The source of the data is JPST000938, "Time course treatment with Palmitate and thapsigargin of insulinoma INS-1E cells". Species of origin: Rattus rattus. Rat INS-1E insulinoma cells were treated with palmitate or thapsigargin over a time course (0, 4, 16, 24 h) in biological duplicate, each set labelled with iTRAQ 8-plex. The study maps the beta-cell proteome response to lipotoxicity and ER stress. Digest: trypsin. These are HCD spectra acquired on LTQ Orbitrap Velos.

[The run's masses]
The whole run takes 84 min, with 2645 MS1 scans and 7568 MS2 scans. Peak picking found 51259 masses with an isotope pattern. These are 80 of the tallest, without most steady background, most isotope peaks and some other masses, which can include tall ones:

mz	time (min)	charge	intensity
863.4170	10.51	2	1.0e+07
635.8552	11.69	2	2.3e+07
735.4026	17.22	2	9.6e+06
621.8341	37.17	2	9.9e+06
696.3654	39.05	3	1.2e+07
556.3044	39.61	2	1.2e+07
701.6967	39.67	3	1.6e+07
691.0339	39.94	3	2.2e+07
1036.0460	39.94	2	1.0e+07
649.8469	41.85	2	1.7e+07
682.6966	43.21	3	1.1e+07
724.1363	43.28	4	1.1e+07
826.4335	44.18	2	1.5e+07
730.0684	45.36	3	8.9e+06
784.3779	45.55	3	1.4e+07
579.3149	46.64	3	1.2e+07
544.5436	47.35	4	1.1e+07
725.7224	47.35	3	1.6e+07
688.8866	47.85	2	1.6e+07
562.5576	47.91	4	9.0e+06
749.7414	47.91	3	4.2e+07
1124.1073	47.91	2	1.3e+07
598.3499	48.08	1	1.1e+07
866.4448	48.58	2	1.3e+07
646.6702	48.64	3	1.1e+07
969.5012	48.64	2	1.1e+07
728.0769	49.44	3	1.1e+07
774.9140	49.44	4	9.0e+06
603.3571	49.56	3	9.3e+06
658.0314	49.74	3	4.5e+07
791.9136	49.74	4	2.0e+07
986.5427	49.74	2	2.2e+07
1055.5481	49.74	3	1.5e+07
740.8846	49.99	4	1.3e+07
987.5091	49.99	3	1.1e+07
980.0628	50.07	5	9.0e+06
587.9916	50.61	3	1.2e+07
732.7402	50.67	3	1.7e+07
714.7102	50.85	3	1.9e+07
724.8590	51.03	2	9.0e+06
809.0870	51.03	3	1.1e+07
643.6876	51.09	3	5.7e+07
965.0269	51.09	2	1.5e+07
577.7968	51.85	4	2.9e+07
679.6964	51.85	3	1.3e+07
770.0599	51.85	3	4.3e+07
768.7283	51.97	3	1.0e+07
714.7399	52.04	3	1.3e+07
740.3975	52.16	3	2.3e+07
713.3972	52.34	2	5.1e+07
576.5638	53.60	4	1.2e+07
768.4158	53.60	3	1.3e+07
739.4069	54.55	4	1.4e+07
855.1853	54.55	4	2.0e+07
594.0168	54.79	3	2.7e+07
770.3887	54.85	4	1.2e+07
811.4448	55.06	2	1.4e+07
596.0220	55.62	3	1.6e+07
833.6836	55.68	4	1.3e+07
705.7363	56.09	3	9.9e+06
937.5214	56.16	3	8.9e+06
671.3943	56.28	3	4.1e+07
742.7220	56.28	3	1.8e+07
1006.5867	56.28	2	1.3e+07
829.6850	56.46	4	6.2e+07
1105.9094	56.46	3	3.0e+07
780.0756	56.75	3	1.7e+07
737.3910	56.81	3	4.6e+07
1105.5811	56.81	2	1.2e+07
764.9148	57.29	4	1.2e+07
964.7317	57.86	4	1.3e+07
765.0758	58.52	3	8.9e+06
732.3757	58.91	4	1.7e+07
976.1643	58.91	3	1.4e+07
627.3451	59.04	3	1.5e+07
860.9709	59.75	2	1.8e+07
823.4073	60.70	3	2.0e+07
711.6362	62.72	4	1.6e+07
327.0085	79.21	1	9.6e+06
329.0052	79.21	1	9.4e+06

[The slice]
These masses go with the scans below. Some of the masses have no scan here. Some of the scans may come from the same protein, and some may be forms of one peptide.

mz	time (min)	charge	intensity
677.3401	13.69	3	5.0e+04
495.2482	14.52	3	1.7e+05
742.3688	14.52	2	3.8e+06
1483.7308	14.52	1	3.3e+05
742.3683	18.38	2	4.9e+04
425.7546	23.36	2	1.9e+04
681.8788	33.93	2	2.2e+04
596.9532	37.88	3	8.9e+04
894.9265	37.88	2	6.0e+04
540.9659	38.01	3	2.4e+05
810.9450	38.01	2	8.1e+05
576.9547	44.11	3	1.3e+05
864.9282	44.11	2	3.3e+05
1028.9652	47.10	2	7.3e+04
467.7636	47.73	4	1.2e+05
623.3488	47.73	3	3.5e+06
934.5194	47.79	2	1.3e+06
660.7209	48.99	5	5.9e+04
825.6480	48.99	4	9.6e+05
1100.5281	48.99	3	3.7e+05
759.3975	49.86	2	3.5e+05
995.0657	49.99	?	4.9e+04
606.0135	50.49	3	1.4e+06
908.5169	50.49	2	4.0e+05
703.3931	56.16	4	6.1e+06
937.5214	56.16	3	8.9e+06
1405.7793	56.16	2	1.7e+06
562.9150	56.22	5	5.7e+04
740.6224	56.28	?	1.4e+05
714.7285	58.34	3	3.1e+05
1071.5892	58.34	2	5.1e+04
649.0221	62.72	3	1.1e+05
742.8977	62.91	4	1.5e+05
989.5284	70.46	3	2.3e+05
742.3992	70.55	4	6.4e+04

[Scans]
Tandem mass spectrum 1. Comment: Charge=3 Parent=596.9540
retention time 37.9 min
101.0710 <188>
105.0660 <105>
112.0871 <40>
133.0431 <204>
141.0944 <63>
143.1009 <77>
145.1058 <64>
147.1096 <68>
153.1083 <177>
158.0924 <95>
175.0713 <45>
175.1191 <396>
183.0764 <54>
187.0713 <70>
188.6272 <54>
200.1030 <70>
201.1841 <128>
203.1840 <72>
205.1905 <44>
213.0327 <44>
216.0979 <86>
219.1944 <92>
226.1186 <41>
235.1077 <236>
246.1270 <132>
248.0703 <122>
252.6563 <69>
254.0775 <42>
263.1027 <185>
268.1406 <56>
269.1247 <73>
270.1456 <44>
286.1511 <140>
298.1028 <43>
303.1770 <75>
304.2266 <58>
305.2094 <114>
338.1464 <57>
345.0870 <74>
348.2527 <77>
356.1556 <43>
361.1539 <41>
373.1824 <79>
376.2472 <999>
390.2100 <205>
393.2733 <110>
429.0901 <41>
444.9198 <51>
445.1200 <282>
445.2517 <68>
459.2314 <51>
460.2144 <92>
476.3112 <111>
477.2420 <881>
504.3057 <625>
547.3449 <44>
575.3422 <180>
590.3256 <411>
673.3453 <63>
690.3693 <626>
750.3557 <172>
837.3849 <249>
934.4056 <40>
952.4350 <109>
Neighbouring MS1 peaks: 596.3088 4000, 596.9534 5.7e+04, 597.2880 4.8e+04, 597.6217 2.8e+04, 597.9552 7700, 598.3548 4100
Plausible peptides:
#1 [iTRAQ8plex]-AQADFDSC[Carbamidomethyl]ISSQR (99%)
Peak identities:
m/z 175.1191: y1+
m/z 303.1770: y2+
m/z 390.2100: y3+
m/z 477.2420: y4+
m/z 590.3256: y5+
m/z 750.3557: y6+
m/z 837.3849: y7+
m/z 376.2472: b1+
m/z 504.3057: b2+
m/z 575.3422: b3+
m/z 690.3693: b4+
m/z 158.0924: y1-NH3+
m/z 286.1511: y2-NH3+
m/z 373.1824: y3-NH3+
m/z 459.2314: y4-H2O+
m/z 460.2144: y4-NH3+
m/z 934.4056: y8-H2O+
m/z 673.3453: b4-NH3+
m/z 348.2527: a1+
m/z 476.3112: a2+
m/z 547.3449: a3+
m/z 175.0713: int SS
m/z 187.0713: int AD
m/z 200.1030: int QA
m/z 216.0979: int SQ
m/z 235.1077: int DF-CO
m/z 248.0703: int SC[Carbamidomethyl]
m/z 263.1027: int DF
m/z 361.1539: int SC[Carbamidomethyl]I
m/z 101.0710: Q immonium
m/z 112.0871: R-NH3 immonium
m/z 133.0431: C(cam) immonium
m/z 305.2094: tag ion

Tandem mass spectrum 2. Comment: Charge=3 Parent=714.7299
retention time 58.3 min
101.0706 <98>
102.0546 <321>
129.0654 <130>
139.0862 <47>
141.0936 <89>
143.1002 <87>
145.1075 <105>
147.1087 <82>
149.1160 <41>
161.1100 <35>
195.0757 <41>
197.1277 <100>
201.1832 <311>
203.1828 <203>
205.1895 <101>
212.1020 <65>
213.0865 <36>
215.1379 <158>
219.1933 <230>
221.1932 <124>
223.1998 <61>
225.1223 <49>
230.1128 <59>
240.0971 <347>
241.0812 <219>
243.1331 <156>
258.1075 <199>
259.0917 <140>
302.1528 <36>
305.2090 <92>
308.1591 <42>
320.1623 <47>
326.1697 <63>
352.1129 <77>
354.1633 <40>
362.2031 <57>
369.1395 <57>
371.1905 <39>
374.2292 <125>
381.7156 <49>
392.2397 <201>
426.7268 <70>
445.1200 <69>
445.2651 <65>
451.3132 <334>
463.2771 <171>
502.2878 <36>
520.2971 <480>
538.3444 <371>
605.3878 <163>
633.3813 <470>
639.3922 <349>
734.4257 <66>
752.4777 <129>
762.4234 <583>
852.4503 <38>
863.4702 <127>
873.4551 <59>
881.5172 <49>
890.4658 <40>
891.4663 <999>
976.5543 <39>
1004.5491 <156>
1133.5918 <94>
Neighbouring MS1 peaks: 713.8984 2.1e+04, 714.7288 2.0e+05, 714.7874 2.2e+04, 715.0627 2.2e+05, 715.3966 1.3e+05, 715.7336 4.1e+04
Plausible peptides:
#1 [iTRAQ8plex]-SAGLEEIEQELTSK[iTRAQ8plex] (99%)
Peak identities:
m/z 451.3132: y1+
m/z 538.3444: y2+
m/z 639.3922: y3+
m/z 752.4777: y4+
m/z 881.5172: y5+
m/z 392.2397: b1+
m/z 463.2771: b2+
m/z 520.2971: b3+
m/z 633.3813: b4+
m/z 762.4234: b5+
m/z 891.4663: b6+
m/z 1004.5491: b7+
m/z 1133.5918: b8+
m/z 445.2651: b2-H2O+
m/z 502.2878: b3-H2O+
m/z 873.4551: b6-H2O+
m/z 605.3878: a4+
m/z 734.4257: a5+
m/z 863.4702: a6+
m/z 976.5543: a7+
m/z 129.0654: int AG
m/z 197.1277: int LT-H2O
m/z 215.1379: int LT
m/z 225.1223: int LE-H2O
m/z 230.1128: int EQ-CO
m/z 240.0971: int EQ-H2O
m/z 241.0812: int EE-H2O
m/z 243.1331: int LE
m/z 258.1075: int EQ
m/z 259.0917: int EE
m/z 371.1905: int IEQ
m/z 101.0706: Q immonium
m/z 102.0546: E immonium
m/z 305.2090: tag ion

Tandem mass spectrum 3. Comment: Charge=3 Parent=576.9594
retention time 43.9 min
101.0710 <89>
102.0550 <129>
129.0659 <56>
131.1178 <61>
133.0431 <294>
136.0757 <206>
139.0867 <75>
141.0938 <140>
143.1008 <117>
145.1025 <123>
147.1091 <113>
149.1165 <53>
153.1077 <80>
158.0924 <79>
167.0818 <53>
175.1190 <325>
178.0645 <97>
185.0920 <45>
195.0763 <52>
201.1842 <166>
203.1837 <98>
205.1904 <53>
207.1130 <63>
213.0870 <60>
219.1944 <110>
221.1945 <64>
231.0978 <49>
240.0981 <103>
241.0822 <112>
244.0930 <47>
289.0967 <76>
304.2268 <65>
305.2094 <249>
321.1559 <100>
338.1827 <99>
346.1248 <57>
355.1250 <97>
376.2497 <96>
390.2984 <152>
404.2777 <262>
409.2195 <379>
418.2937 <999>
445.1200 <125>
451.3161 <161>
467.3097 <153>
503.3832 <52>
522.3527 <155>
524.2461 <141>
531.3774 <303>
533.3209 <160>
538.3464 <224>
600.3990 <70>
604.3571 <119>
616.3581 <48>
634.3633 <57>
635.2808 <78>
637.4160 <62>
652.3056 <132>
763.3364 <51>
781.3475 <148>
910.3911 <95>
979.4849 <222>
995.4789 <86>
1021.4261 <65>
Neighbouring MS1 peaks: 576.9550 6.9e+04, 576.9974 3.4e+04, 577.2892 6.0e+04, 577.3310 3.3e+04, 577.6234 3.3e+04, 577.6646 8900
Plausible peptides:
#1 [iTRAQ8plex]-ILC[Carbamidomethyl]QEEQDAYR (90%)
Peak identities:
m/z 175.1190: y1+
m/z 338.1827: y2+
m/z 409.2195: y3+
m/z 524.2461: y4+
m/z 652.3056: y5+
m/z 781.3475: y6+
m/z 910.3911: y7+
m/z 418.2937: b1+
m/z 531.3774: b2+
m/z 158.0924: y1-NH3+
m/z 321.1559: y2-NH3+
m/z 635.2808: y5-NH3+
m/z 763.3364: y6-H2O+
m/z 1021.4261: y8-NH3+
m/z 390.2984: a1+
m/z 503.3832: a2+
m/z 244.0930: int QD
m/z 289.0967: int C[Carbamidomethyl]Q
m/z 101.0710: Q immonium
m/z 102.0550: E immonium
m/z 133.0431: C(cam) immonium
m/z 136.0757: Y immonium
m/z 305.2094: tag ion

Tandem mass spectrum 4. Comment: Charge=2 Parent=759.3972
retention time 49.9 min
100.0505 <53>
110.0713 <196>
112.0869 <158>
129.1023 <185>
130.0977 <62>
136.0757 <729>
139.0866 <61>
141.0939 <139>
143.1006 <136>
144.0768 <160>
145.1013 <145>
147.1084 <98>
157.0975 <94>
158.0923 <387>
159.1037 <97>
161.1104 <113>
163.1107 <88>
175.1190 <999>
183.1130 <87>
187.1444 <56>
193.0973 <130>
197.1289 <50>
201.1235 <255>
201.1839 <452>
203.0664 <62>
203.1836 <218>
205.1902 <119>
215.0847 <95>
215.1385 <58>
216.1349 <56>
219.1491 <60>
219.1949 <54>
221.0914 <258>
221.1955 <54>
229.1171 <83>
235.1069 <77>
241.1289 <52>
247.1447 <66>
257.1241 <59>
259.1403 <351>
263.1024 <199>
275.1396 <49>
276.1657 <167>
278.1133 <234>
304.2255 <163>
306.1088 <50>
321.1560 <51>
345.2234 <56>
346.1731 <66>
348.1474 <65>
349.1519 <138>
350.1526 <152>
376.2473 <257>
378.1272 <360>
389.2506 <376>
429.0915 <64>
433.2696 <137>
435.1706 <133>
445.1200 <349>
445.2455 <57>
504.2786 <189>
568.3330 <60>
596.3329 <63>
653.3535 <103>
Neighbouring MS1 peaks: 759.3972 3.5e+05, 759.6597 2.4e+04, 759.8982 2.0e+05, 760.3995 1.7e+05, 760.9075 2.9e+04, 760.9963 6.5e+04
Plausible peptides:
#1 [iTRAQ8plex]-AGYGVFDDITR (99%)
Peak identities:
m/z 175.1190: y1+
m/z 276.1657: y2+
m/z 389.2506: y3+
m/z 504.2786: y4+
m/z 376.2473: b1+
m/z 433.2696: b2+
m/z 596.3329: b3+
m/z 653.3535: b4+
m/z 158.0923: y1-NH3+
m/z 259.1403: y2-NH3+
m/z 568.3330: a3+
m/z 278.1133: int GYG
m/z 378.1272: int FDD
m/z 112.0869: R-NH3 immonium
m/z 136.0757: Y immonium

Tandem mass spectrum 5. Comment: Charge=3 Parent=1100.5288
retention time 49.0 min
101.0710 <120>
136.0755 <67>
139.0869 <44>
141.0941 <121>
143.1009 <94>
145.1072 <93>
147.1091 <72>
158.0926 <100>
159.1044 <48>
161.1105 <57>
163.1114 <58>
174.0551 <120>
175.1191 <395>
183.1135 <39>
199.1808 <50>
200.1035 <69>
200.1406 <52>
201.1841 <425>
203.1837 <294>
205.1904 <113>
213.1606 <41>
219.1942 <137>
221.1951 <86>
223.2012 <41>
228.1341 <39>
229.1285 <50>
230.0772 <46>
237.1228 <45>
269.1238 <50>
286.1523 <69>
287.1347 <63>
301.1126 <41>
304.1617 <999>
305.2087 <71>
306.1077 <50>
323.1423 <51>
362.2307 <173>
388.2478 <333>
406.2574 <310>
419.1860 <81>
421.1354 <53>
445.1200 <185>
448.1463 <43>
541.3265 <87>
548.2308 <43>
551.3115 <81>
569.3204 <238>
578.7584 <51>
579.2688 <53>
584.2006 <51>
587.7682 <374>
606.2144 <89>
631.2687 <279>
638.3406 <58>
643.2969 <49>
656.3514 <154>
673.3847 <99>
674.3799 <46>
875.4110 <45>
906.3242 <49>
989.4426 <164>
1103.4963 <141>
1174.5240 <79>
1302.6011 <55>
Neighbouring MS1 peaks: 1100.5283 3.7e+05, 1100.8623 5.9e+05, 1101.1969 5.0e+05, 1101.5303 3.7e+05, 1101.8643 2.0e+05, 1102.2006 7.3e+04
Plausible peptides:
#1 [iTRAQ8plex]-TYSW[Dioxidation]DNAQVLLVGNK[iTRAQ8plex]C[Carbamidomethyl]DM[Oxidation]EDER (90%)
Peak identities:
m/z 175.1191: y1+
m/z 304.1617: y2+
m/z 419.1860: y3+
m/z 548.2308: y4+
m/z 406.2574: b1+
m/z 569.3204: b2+
m/z 656.3514: b3+
m/z 989.4426: b5+
m/z 1103.4963: b6+
m/z 1174.5240: b7+
m/z 1302.6011: b8+
m/z 158.0926: y1-NH3+
m/z 286.1523: y2-H2O+
m/z 287.1347: y2-NH3+
m/z 631.2687: y5-CH4SO+
m/z 906.3242: y7-CH4SO+
m/z 551.3115: b2-H2O+
m/z 638.3406: b3-H2O+
m/z 541.3265: a2+
m/z 200.1035: int AQ
m/z 200.1406: int QV-CO
m/z 213.1606: int VL
m/z 228.1341: int QV
m/z 230.0772: int DN
m/z 301.1126: int DNA
m/z 306.1077: int SW[Dioxidation]
m/z 421.1354: int SW[Dioxidation]D
m/z 448.1463: int W[Dioxidation]DN
m/z 584.2006: int YSW[Dioxidation]D
m/z 101.0710: Q immonium
m/z 136.0755: Y immonium
m/z 305.2087: tag ion

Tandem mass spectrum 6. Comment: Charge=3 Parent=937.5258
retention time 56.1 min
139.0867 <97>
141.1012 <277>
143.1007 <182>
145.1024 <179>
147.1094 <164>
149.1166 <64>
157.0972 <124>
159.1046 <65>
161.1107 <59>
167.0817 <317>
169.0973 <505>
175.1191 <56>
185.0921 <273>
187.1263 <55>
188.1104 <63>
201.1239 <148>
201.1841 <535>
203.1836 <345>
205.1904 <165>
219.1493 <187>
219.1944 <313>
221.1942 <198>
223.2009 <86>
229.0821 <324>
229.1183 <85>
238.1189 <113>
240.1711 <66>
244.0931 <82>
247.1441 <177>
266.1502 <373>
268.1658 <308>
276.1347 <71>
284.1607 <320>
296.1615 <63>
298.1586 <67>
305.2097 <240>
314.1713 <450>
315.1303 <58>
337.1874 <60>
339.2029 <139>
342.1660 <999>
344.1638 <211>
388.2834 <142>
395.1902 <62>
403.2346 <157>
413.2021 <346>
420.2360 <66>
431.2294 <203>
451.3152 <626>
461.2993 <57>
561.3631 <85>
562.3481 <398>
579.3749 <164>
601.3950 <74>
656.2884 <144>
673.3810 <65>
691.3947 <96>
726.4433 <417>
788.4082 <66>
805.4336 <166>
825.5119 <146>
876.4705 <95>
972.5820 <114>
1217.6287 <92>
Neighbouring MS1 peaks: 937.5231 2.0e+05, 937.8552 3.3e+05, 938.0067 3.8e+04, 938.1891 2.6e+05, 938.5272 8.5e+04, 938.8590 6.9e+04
Plausible peptides:
#1 [Acetyl]-ADLANEEK[iTRAQ8plex]PAVAPSVFVFQK[iTRAQ8plex] (99%)
Peak identities:
m/z 451.3152: y1+
m/z 579.3749: y2+
m/z 726.4433: y3+
m/z 825.5119: y4+
m/z 972.5820: y5+
m/z 229.0821: b2+
m/z 342.1660: b3+
m/z 413.2021: b4+
m/z 656.2884: b6+
m/z 1217.6287: b8+
m/z 561.3631: y2-H2O+
m/z 562.3481: y2-NH3+
m/z 395.1902: b4-H2O+
m/z 314.1713: a3+
m/z 266.1502: int PSV-H2O
m/z 268.1658: int PAV
m/z 284.1607: int PSV
m/z 315.1303: int ANE
m/z 339.2029: int PAVA
m/z 431.2294: int PSVF
m/z 601.3950: int K[iTRAQ8plex]PA
m/z 673.3810: int EEK[iTRAQ8plex]-H2O
m/z 691.3947: int EEK[iTRAQ8plex]
m/z 805.4336: int NEEK[iTRAQ8plex]
m/z 305.2097: tag ion

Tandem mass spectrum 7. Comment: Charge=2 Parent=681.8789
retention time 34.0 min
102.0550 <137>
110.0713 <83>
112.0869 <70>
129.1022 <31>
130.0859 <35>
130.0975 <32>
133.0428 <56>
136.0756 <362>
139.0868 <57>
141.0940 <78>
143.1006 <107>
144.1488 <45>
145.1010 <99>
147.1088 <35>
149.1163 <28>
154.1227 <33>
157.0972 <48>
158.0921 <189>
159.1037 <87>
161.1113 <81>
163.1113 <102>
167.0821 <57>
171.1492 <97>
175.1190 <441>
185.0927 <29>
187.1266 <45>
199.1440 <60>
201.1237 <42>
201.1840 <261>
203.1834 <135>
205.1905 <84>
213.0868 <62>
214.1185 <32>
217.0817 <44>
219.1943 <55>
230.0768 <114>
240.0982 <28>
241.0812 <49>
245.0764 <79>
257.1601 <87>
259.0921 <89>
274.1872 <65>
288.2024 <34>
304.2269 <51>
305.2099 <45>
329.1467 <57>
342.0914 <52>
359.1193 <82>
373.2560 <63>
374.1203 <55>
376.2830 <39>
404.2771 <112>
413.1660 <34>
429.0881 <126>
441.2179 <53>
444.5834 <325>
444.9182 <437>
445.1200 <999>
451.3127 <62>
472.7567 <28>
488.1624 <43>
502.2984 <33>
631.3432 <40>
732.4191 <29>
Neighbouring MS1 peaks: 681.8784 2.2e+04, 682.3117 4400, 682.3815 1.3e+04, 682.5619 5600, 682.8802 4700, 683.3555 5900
Plausible peptides:
#1 [iTRAQ8plex]-VVNDEEVVR (99%)
Peak identities:
m/z 175.1190: y1+
m/z 274.1872: y2+
m/z 373.2560: y3+
m/z 502.2984: y4+
m/z 631.3432: y5+
m/z 404.2771: b1+
m/z 732.4191: b4+
m/z 158.0921: y1-NH3+
m/z 257.1601: y2-NH3+
m/z 376.2830: a1+
m/z 102.0550: E immonium
m/z 112.0869: R-NH3 immonium
m/z 305.2099: tag ion

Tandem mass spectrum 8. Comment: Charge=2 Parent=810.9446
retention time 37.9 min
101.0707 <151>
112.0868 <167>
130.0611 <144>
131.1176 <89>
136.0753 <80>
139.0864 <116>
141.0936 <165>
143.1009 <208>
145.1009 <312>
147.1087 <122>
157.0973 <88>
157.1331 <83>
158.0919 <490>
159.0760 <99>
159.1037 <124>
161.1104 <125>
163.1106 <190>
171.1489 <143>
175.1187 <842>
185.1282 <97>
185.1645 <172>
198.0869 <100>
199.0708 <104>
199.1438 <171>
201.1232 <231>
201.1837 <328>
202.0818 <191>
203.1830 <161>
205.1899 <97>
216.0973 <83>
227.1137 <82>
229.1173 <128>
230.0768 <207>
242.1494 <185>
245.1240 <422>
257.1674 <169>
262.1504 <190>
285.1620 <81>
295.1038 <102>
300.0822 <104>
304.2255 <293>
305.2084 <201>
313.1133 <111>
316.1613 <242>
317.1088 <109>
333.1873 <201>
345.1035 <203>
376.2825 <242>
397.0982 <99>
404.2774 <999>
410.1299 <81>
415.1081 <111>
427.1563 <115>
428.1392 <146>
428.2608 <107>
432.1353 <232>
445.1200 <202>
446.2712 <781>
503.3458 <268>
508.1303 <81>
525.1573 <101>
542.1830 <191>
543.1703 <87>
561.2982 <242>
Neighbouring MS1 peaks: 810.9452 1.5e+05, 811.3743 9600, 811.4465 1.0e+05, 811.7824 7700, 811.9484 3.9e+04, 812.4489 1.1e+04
Plausible peptides:
#1 [iTRAQ8plex]-VVIQSNDDIASR (99%)
Peak identities:
m/z 175.1187: y1+
m/z 262.1504: y2+
m/z 333.1873: y3+
m/z 446.2712: y4+
m/z 561.2982: y5+
m/z 404.2774: b1+
m/z 503.3458: b2+
m/z 158.0919: y1-NH3+
m/z 245.1240: y2-NH3+
m/z 316.1613: y3-NH3+
m/z 428.2608: y4-H2O+
m/z 376.2825: a1+
m/z 317.1088: int SND
m/z 345.1035: int NDD
m/z 432.1353: int SNDD
m/z 101.0707: Q immonium
m/z 112.0868: R-NH3 immonium
m/z 305.2084: tag ion

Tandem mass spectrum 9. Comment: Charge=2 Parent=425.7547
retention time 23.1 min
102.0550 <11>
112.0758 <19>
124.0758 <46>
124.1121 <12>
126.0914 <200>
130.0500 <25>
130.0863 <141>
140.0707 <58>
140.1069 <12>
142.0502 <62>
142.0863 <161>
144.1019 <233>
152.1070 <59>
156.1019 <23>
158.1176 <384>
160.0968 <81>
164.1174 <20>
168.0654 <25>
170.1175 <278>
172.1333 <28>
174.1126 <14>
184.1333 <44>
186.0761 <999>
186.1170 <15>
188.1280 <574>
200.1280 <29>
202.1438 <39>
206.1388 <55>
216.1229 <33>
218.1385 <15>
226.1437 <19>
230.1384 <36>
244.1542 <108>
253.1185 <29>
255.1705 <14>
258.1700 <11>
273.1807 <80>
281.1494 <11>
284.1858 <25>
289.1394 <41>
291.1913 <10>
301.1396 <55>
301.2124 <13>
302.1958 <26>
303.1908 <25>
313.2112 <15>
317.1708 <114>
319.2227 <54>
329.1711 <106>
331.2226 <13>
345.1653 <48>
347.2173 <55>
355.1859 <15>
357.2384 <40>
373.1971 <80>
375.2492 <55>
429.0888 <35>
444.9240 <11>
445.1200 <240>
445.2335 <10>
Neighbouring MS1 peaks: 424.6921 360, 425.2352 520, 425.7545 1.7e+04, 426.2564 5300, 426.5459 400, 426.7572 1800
Plausible peptides: unassigned

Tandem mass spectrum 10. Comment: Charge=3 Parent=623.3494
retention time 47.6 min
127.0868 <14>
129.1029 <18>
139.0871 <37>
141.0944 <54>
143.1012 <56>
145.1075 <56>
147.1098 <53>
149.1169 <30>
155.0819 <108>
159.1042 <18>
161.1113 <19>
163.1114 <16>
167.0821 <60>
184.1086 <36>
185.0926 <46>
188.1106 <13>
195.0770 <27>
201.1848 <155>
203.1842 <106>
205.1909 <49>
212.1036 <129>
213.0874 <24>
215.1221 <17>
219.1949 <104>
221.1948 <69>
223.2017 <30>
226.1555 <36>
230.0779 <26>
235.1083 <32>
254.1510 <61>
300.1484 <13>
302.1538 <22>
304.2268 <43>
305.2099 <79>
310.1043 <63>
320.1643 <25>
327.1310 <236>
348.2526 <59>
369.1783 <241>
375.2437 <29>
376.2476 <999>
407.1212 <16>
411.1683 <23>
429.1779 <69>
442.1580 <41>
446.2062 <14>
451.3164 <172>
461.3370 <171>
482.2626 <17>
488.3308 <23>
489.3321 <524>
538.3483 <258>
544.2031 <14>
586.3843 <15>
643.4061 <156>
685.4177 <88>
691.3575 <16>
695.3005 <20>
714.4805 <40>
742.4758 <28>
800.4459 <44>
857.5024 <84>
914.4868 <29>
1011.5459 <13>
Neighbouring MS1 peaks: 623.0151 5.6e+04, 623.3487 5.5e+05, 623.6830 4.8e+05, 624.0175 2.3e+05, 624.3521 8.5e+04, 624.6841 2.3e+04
Plausible peptides:
#1 [iTRAQ8plex]-ALPGVDPNDFSK[iTRAQ8plex] (99%)
Peak identities:
m/z 451.3164: y1+
m/z 538.3483: y2+
m/z 685.4177: y3+
m/z 800.4459: y4+
m/z 914.4868: y5+
m/z 1011.5459: y6+
m/z 376.2476: b1+
m/z 489.3321: b2+
m/z 586.3843: b3+
m/z 643.4061: b4+
m/z 742.4758: b5+
m/z 857.5024: b6+
m/z 348.2526: a1+
m/z 461.3370: a2+
m/z 714.4805: a5+
m/z 127.0868: int PG-CO
m/z 155.0819: int PG
m/z 184.1086: int PN-CO
m/z 185.0926: int DP-CO
m/z 212.1036: int PN
m/z 213.0874: int DP
m/z 230.0779: int ND
m/z 235.1083: int FS
m/z 254.1510: int PGV
m/z 327.1310: int DPN
m/z 369.1783: int PGVD
m/z 442.1580: int DPND
m/z 305.2099: tag ion

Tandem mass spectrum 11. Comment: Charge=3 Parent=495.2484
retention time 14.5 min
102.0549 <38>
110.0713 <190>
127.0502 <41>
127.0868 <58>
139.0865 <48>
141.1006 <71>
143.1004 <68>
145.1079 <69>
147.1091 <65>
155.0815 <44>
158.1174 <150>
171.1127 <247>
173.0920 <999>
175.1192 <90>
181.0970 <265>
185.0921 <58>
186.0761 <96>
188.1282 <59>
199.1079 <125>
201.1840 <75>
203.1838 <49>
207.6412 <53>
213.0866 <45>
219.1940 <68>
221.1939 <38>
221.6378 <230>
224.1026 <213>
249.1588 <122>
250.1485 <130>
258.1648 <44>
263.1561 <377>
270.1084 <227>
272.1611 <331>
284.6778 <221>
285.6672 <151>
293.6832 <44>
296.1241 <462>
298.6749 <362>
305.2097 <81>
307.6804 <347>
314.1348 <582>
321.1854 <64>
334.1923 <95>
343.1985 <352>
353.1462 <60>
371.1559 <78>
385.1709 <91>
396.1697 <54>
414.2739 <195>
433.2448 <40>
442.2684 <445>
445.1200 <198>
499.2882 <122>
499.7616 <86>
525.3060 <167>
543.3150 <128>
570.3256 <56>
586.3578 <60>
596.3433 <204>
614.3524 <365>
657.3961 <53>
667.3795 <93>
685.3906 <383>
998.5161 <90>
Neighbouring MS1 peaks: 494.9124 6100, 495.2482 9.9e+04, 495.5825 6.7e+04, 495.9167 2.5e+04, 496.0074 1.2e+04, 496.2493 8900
Plausible peptides:
#1 [iTRAQ8plex]-HTAAPTDPTDGP (99%)
Peak identities:
m/z 173.0920: y2+
m/z 442.2684: b1+
m/z 221.6378: b1++
m/z 543.3150: b2+
m/z 272.1611: b2++
m/z 614.3524: b3+
m/z 307.6804: b3++
m/z 685.3906: b4+
m/z 343.1985: b4++
m/z 998.5161: b7+
m/z 499.7616: b7++
m/z 155.0815: y2-H2O+
m/z 270.1084: y3-H2O+
m/z 371.1559: y4-H2O+
m/z 525.3060: b2-H2O+
m/z 263.1561: b2-H2O++
m/z 596.3433: b3-H2O+
m/z 298.6749: b3-H2O++
m/z 667.3795: b4-H2O+
m/z 334.1923: b4-H2O++
m/z 433.2448: b6-H2O++
m/z 414.2739: a1+
m/z 586.3578: a3+
m/z 657.3961: a4+
m/z 171.1127: int PT-CO
m/z 181.0970: int PT-H2O
m/z 185.0921: int DP-CO
m/z 199.1079: int PT
m/z 213.0866: int DP
m/z 296.1241: int PTD-H2O
m/z 314.1348: int PTD
m/z 385.1709: int APTD
m/z 110.0713: H immonium
m/z 305.2097: tag ion

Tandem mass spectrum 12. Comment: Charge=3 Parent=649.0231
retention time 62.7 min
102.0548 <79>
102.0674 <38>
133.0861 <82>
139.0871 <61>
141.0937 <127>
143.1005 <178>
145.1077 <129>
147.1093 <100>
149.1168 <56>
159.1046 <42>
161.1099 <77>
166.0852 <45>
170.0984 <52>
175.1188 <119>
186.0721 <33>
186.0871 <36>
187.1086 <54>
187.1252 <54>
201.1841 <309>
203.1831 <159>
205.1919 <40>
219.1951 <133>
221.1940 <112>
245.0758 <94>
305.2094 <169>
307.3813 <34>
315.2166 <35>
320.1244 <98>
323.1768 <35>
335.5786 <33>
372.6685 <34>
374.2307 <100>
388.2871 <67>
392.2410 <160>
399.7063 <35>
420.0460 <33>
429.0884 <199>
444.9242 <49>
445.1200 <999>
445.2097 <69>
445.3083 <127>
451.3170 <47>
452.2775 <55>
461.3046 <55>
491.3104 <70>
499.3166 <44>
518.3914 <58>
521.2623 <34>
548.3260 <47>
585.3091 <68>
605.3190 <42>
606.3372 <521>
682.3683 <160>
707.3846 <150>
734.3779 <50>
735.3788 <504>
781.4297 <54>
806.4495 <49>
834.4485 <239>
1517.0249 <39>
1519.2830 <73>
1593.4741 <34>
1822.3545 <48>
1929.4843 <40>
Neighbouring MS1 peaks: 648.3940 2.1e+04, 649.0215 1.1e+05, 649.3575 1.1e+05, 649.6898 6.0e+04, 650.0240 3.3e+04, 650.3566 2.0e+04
Plausible peptides: no confident match

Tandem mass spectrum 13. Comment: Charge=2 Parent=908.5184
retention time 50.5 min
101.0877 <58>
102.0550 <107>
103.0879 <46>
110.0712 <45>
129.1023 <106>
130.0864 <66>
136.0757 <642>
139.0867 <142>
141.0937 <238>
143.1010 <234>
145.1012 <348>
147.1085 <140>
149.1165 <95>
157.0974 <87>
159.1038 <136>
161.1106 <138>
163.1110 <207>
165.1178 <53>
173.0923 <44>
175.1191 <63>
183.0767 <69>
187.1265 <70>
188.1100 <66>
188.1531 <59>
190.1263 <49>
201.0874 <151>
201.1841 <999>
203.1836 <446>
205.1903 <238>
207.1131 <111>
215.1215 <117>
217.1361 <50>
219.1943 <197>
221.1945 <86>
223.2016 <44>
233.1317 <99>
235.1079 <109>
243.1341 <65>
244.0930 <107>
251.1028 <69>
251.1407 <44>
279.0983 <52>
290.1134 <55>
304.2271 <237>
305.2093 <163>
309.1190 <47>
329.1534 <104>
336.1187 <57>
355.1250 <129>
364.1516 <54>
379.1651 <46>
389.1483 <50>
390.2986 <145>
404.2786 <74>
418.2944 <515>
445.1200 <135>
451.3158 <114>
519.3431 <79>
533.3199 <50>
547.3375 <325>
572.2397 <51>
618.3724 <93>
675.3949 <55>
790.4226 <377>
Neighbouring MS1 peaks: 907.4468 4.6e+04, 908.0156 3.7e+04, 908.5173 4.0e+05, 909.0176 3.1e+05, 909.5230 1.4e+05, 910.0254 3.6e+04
Plausible peptides:
#1 [iTRAQ8plex]-LEAGDYAELVK[iTRAQ8plex] (99%)
Peak identities:
m/z 451.3158: y1+
m/z 418.2944: b1+
m/z 547.3375: b2+
m/z 618.3724: b3+
m/z 675.3949: b4+
m/z 790.4226: b5+
m/z 390.2986: a1+
m/z 519.3431: a2+
m/z 244.0930: int AGD
m/z 336.1187: int GDY
m/z 364.1516: int YAE
m/z 102.0550: E immonium
m/z 136.0757: Y immonium
m/z 305.2093: tag ion

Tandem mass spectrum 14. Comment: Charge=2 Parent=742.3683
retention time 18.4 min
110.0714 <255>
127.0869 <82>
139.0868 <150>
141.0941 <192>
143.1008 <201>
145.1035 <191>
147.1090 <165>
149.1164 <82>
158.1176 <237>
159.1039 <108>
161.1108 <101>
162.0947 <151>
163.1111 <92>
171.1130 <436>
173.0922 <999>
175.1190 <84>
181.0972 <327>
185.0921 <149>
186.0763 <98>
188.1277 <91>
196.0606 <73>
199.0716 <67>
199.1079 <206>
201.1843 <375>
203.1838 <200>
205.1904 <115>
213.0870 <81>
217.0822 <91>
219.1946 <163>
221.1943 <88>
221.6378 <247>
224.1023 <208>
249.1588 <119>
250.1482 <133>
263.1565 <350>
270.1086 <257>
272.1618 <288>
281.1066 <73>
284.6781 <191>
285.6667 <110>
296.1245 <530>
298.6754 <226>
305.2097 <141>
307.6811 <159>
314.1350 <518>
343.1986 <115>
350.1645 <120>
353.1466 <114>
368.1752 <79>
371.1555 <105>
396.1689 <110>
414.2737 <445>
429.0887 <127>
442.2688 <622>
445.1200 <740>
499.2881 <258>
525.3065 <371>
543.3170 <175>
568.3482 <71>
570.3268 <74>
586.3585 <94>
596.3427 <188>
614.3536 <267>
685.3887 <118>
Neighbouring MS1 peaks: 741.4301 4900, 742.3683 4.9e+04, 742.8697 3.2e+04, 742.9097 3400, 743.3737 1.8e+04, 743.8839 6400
The same neutral mass as scan 11, in a different charge state, but 4 min later. Recurring here: that scan's b1+, b2+, b3+, b4+ and y2+.
Plausible peptides:
#1 [iTRAQ8plex]-HTAAPTDPTDGP (90%)
Peak identities:
m/z 173.0922: y2+
m/z 442.2688: b1+
m/z 543.3170: b2+
m/z 614.3536: b3+
m/z 685.3887: b4+
m/z 270.1086: y3-H2O+
m/z 371.1555: y4-H2O+
m/z 525.3065: b2-H2O+
m/z 596.3427: b3-H2O+
m/z 414.2737: a1+
m/z 586.3585: a3+
m/z 296.1245: int PTD-H2O
m/z 314.1350: int PTD
m/z 110.0714: H immonium
m/z 305.2097: tag ion

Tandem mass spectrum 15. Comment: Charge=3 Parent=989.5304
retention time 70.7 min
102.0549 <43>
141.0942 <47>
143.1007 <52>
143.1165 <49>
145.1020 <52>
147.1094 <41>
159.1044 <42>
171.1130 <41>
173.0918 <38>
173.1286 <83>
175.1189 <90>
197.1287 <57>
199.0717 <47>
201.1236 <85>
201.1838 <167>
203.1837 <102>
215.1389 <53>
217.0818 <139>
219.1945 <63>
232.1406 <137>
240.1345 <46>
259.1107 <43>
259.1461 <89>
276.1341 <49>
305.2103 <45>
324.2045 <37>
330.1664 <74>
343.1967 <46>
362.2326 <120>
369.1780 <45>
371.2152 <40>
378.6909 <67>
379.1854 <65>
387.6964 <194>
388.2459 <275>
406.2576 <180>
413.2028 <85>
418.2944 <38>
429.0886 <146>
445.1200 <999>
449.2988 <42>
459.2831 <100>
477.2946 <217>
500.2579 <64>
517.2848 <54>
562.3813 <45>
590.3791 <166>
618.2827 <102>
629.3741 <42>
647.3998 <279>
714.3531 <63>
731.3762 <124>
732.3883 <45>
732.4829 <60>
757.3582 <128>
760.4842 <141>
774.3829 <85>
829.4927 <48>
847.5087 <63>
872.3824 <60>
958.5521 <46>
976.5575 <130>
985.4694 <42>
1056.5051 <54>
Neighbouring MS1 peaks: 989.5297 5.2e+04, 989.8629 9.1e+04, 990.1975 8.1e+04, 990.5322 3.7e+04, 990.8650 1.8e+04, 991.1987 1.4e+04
Plausible peptides:
#1 [iTRAQ8plex]-TALGISELTVTDLFQAIDQEERGR (99%)
Peak identities:
m/z 175.1189: y1+
m/z 232.1406: y2+
m/z 388.2459: y3+
m/z 517.2848: y4+
m/z 259.1461: y4++
m/z 774.3829: y6+
m/z 387.6964: y6++
m/z 731.3762: y12++
m/z 406.2576: b1+
m/z 477.2946: b2+
m/z 590.3791: b3+
m/z 647.3998: b4+
m/z 760.4842: b5+
m/z 847.5087: b6+
m/z 976.5575: b7+
m/z 371.2152: y3-NH3+
m/z 500.2579: y4-NH3+
m/z 757.3582: y6-NH3+
m/z 378.6909: y6-H2O++
m/z 379.1854: y6-NH3++
m/z 872.3824: y7-NH3+
m/z 985.4694: y8-NH3+
m/z 1056.5051: y9-NH3+
m/z 459.2831: b2-H2O+
m/z 829.4927: b6-H2O+
m/z 958.5521: b7-H2O+
m/z 449.2988: a2+
m/z 562.3813: a3+
m/z 732.4829: a5+
m/z 143.1165: int LG-CO
m/z 171.1130: int LG
m/z 173.1286: int IS-CO
m/z 197.1287: int LT-H2O
m/z 199.0717: int SE-H2O
m/z 201.1236: int IS
m/z 215.1389: int LT
m/z 217.0818: int SE
m/z 276.1341: int FQ
m/z 330.1664: int ISE
m/z 102.0549: E immonium
m/z 305.2103: tag ion

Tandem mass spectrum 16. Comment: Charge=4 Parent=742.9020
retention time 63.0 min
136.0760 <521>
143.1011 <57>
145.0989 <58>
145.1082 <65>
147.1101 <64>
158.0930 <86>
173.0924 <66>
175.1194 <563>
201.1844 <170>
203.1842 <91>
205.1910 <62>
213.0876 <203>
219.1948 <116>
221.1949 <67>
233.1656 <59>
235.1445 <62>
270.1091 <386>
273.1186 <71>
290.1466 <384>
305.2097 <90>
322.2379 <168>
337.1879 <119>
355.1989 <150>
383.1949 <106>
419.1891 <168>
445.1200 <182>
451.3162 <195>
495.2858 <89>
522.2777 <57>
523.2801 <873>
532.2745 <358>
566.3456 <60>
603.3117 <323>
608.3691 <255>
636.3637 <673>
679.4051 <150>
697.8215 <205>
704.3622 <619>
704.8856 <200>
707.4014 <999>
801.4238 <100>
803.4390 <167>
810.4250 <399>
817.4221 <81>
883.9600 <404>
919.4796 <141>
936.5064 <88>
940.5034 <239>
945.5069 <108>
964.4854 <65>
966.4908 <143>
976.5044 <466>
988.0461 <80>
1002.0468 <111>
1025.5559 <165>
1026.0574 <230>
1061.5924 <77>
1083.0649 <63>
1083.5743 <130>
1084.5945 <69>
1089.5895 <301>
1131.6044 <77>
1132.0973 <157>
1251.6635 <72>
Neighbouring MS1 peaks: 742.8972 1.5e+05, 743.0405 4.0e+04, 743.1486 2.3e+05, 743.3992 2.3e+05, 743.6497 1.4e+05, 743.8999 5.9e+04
Plausible peptides:
#1 [iTRAQ8plex]-W[Dioxidation]LAPDGLIFPDRATLYVTAIEDR (90%)
Peak identities:
m/z 175.1194: y1+
m/z 290.1466: y2+
m/z 419.1891: y3+
m/z 532.2745: y4+
m/z 603.3117: y5+
m/z 704.3622: y6+
m/z 803.4390: y7+
m/z 966.4908: y8+
m/z 1251.6635: y11+
m/z 810.4250: y14++
m/z 883.9600: y15++
m/z 940.5034: y16++
m/z 1025.5559: y18++
m/z 1083.0649: y19++
m/z 1131.6044: y20++
m/z 523.2801: b1+
m/z 636.3637: b2+
m/z 707.4014: b3+
m/z 919.4796: b5+
m/z 976.5044: b6+
m/z 1089.5895: b7+
m/z 945.5069: b14++
m/z 1002.0468: b15++
m/z 1083.5743: b16++
m/z 158.0930: y1-NH3+
m/z 273.1186: y2-NH3+
m/z 801.4238: y14-H2O++
m/z 988.0461: y17-H2O++
m/z 936.5064: b14-H2O++
m/z 495.2858: a1+
m/z 608.3691: a2+
m/z 679.4051: a3+
m/z 1061.5924: a7+
m/z 145.0989: int AT-CO
m/z 173.0924: int AT
m/z 213.0876: int PD
m/z 270.1091: int PDG
m/z 383.1949: int PDGL
m/z 136.0760: Y immonium
m/z 305.2097: tag ion
m/z 1026.0574: y18++ isotope
m/z 1132.0973: y20++ isotope

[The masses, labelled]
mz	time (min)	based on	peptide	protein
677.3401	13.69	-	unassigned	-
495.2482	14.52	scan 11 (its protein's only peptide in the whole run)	[iTRAQ8plex]-HTAAPTDPTDGP	Plp2 (rests on one peptide)
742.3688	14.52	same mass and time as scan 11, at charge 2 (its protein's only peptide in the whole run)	[iTRAQ8plex]-HTAAPTDPTDGP	Plp2 (rests on one peptide)
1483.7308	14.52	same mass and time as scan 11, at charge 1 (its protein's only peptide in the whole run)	[iTRAQ8plex]-HTAAPTDPTDGP	Plp2 (rests on one peptide)
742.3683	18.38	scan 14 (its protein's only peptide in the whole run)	[iTRAQ8plex]-HTAAPTDPTDGP	Plp2 (rests on one peptide)
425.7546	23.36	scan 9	unassigned	-
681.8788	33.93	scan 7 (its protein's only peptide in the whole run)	[iTRAQ8plex]-VVNDEEVVR	Utp20 (rests on one peptide)
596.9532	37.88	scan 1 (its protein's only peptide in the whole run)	[iTRAQ8plex]-AQADFDSC[Carbamidomethyl]ISSQR	Prrc2b (rests on one peptide)
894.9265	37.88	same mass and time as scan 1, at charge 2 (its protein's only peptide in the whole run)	[iTRAQ8plex]-AQADFDSC[Carbamidomethyl]ISSQR	Prrc2b (rests on one peptide)
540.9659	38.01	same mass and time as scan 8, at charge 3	[iTRAQ8plex]-VVIQSNDDIASR	Usp9x
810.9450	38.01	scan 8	[iTRAQ8plex]-VVIQSNDDIASR	Usp9x
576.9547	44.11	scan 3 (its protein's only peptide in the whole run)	[iTRAQ8plex]-ILC[Carbamidomethyl]QEEQDAYR	Brcc3 (rests on one peptide)
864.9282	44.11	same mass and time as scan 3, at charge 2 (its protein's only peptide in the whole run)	[iTRAQ8plex]-ILC[Carbamidomethyl]QEEQDAYR	Brcc3 (rests on one peptide)
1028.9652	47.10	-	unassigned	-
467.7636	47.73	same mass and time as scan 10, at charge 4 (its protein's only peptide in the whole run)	[iTRAQ8plex]-ALPGVDPNDFSK[iTRAQ8plex]	Psme4 (rests on one peptide)
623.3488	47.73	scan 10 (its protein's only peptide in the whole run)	[iTRAQ8plex]-ALPGVDPNDFSK[iTRAQ8plex]	Psme4 (rests on one peptide)
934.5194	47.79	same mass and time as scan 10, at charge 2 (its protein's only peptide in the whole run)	[iTRAQ8plex]-ALPGVDPNDFSK[iTRAQ8plex]	Psme4 (rests on one peptide)
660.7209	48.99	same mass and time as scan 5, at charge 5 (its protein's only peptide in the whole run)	[iTRAQ8plex]-TYSW[Dioxidation]DNAQVLLVGNK[iTRAQ8plex]C[Carbamidomethyl]DM[Oxidation]EDER	Rab3a (rests on one peptide)
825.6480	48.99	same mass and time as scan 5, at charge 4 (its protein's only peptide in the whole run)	[iTRAQ8plex]-TYSW[Dioxidation]DNAQVLLVGNK[iTRAQ8plex]C[Carbamidomethyl]DM[Oxidation]EDER	Rab3a (rests on one peptide)
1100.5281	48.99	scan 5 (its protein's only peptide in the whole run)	[iTRAQ8plex]-TYSW[Dioxidation]DNAQVLLVGNK[iTRAQ8plex]C[Carbamidomethyl]DM[Oxidation]EDER	Rab3a (rests on one peptide)
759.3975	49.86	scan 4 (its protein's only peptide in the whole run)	[iTRAQ8plex]-AGYGVFDDITR	Als2 (rests on one peptide)
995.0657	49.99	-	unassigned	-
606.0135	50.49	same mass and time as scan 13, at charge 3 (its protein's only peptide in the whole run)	[iTRAQ8plex]-LEAGDYAELVK[iTRAQ8plex]	Ckap5 (rests on one peptide)
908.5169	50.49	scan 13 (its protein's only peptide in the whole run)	[iTRAQ8plex]-LEAGDYAELVK[iTRAQ8plex]	Ckap5 (rests on one peptide)
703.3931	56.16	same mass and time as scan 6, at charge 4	[Acetyl]-ADLANEEK[iTRAQ8plex]PAVAPSVFVFQK[iTRAQ8plex]	Ranbp3
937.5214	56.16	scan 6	[Acetyl]-ADLANEEK[iTRAQ8plex]PAVAPSVFVFQK[iTRAQ8plex]	Ranbp3
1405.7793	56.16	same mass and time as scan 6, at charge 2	[Acetyl]-ADLANEEK[iTRAQ8plex]PAVAPSVFVFQK[iTRAQ8plex]	Ranbp3
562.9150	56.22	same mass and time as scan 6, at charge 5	[Acetyl]-ADLANEEK[iTRAQ8plex]PAVAPSVFVFQK[iTRAQ8plex]	Ranbp3
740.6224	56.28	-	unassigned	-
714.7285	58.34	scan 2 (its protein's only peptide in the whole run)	[iTRAQ8plex]-SAGLEEIEQELTSK[iTRAQ8plex]	Bcas3 (rests on one peptide)
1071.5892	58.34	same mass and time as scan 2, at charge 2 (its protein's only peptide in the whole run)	[iTRAQ8plex]-SAGLEEIEQELTSK[iTRAQ8plex]	Bcas3 (rests on one peptide)
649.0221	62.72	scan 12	unassigned	-
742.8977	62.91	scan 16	[iTRAQ8plex]-W[Dioxidation]LAPDGLIFPDRATLYVTAIEDR	Prmt1
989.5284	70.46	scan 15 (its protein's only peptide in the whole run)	[iTRAQ8plex]-TALGISELTVTDLFQAIDQEERGR	Lpcat1 (rests on one peptide)
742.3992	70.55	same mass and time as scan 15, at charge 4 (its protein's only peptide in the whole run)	[iTRAQ8plex]-TALGISELTVTDLFQAIDQEERGR	Lpcat1 (rests on one peptide)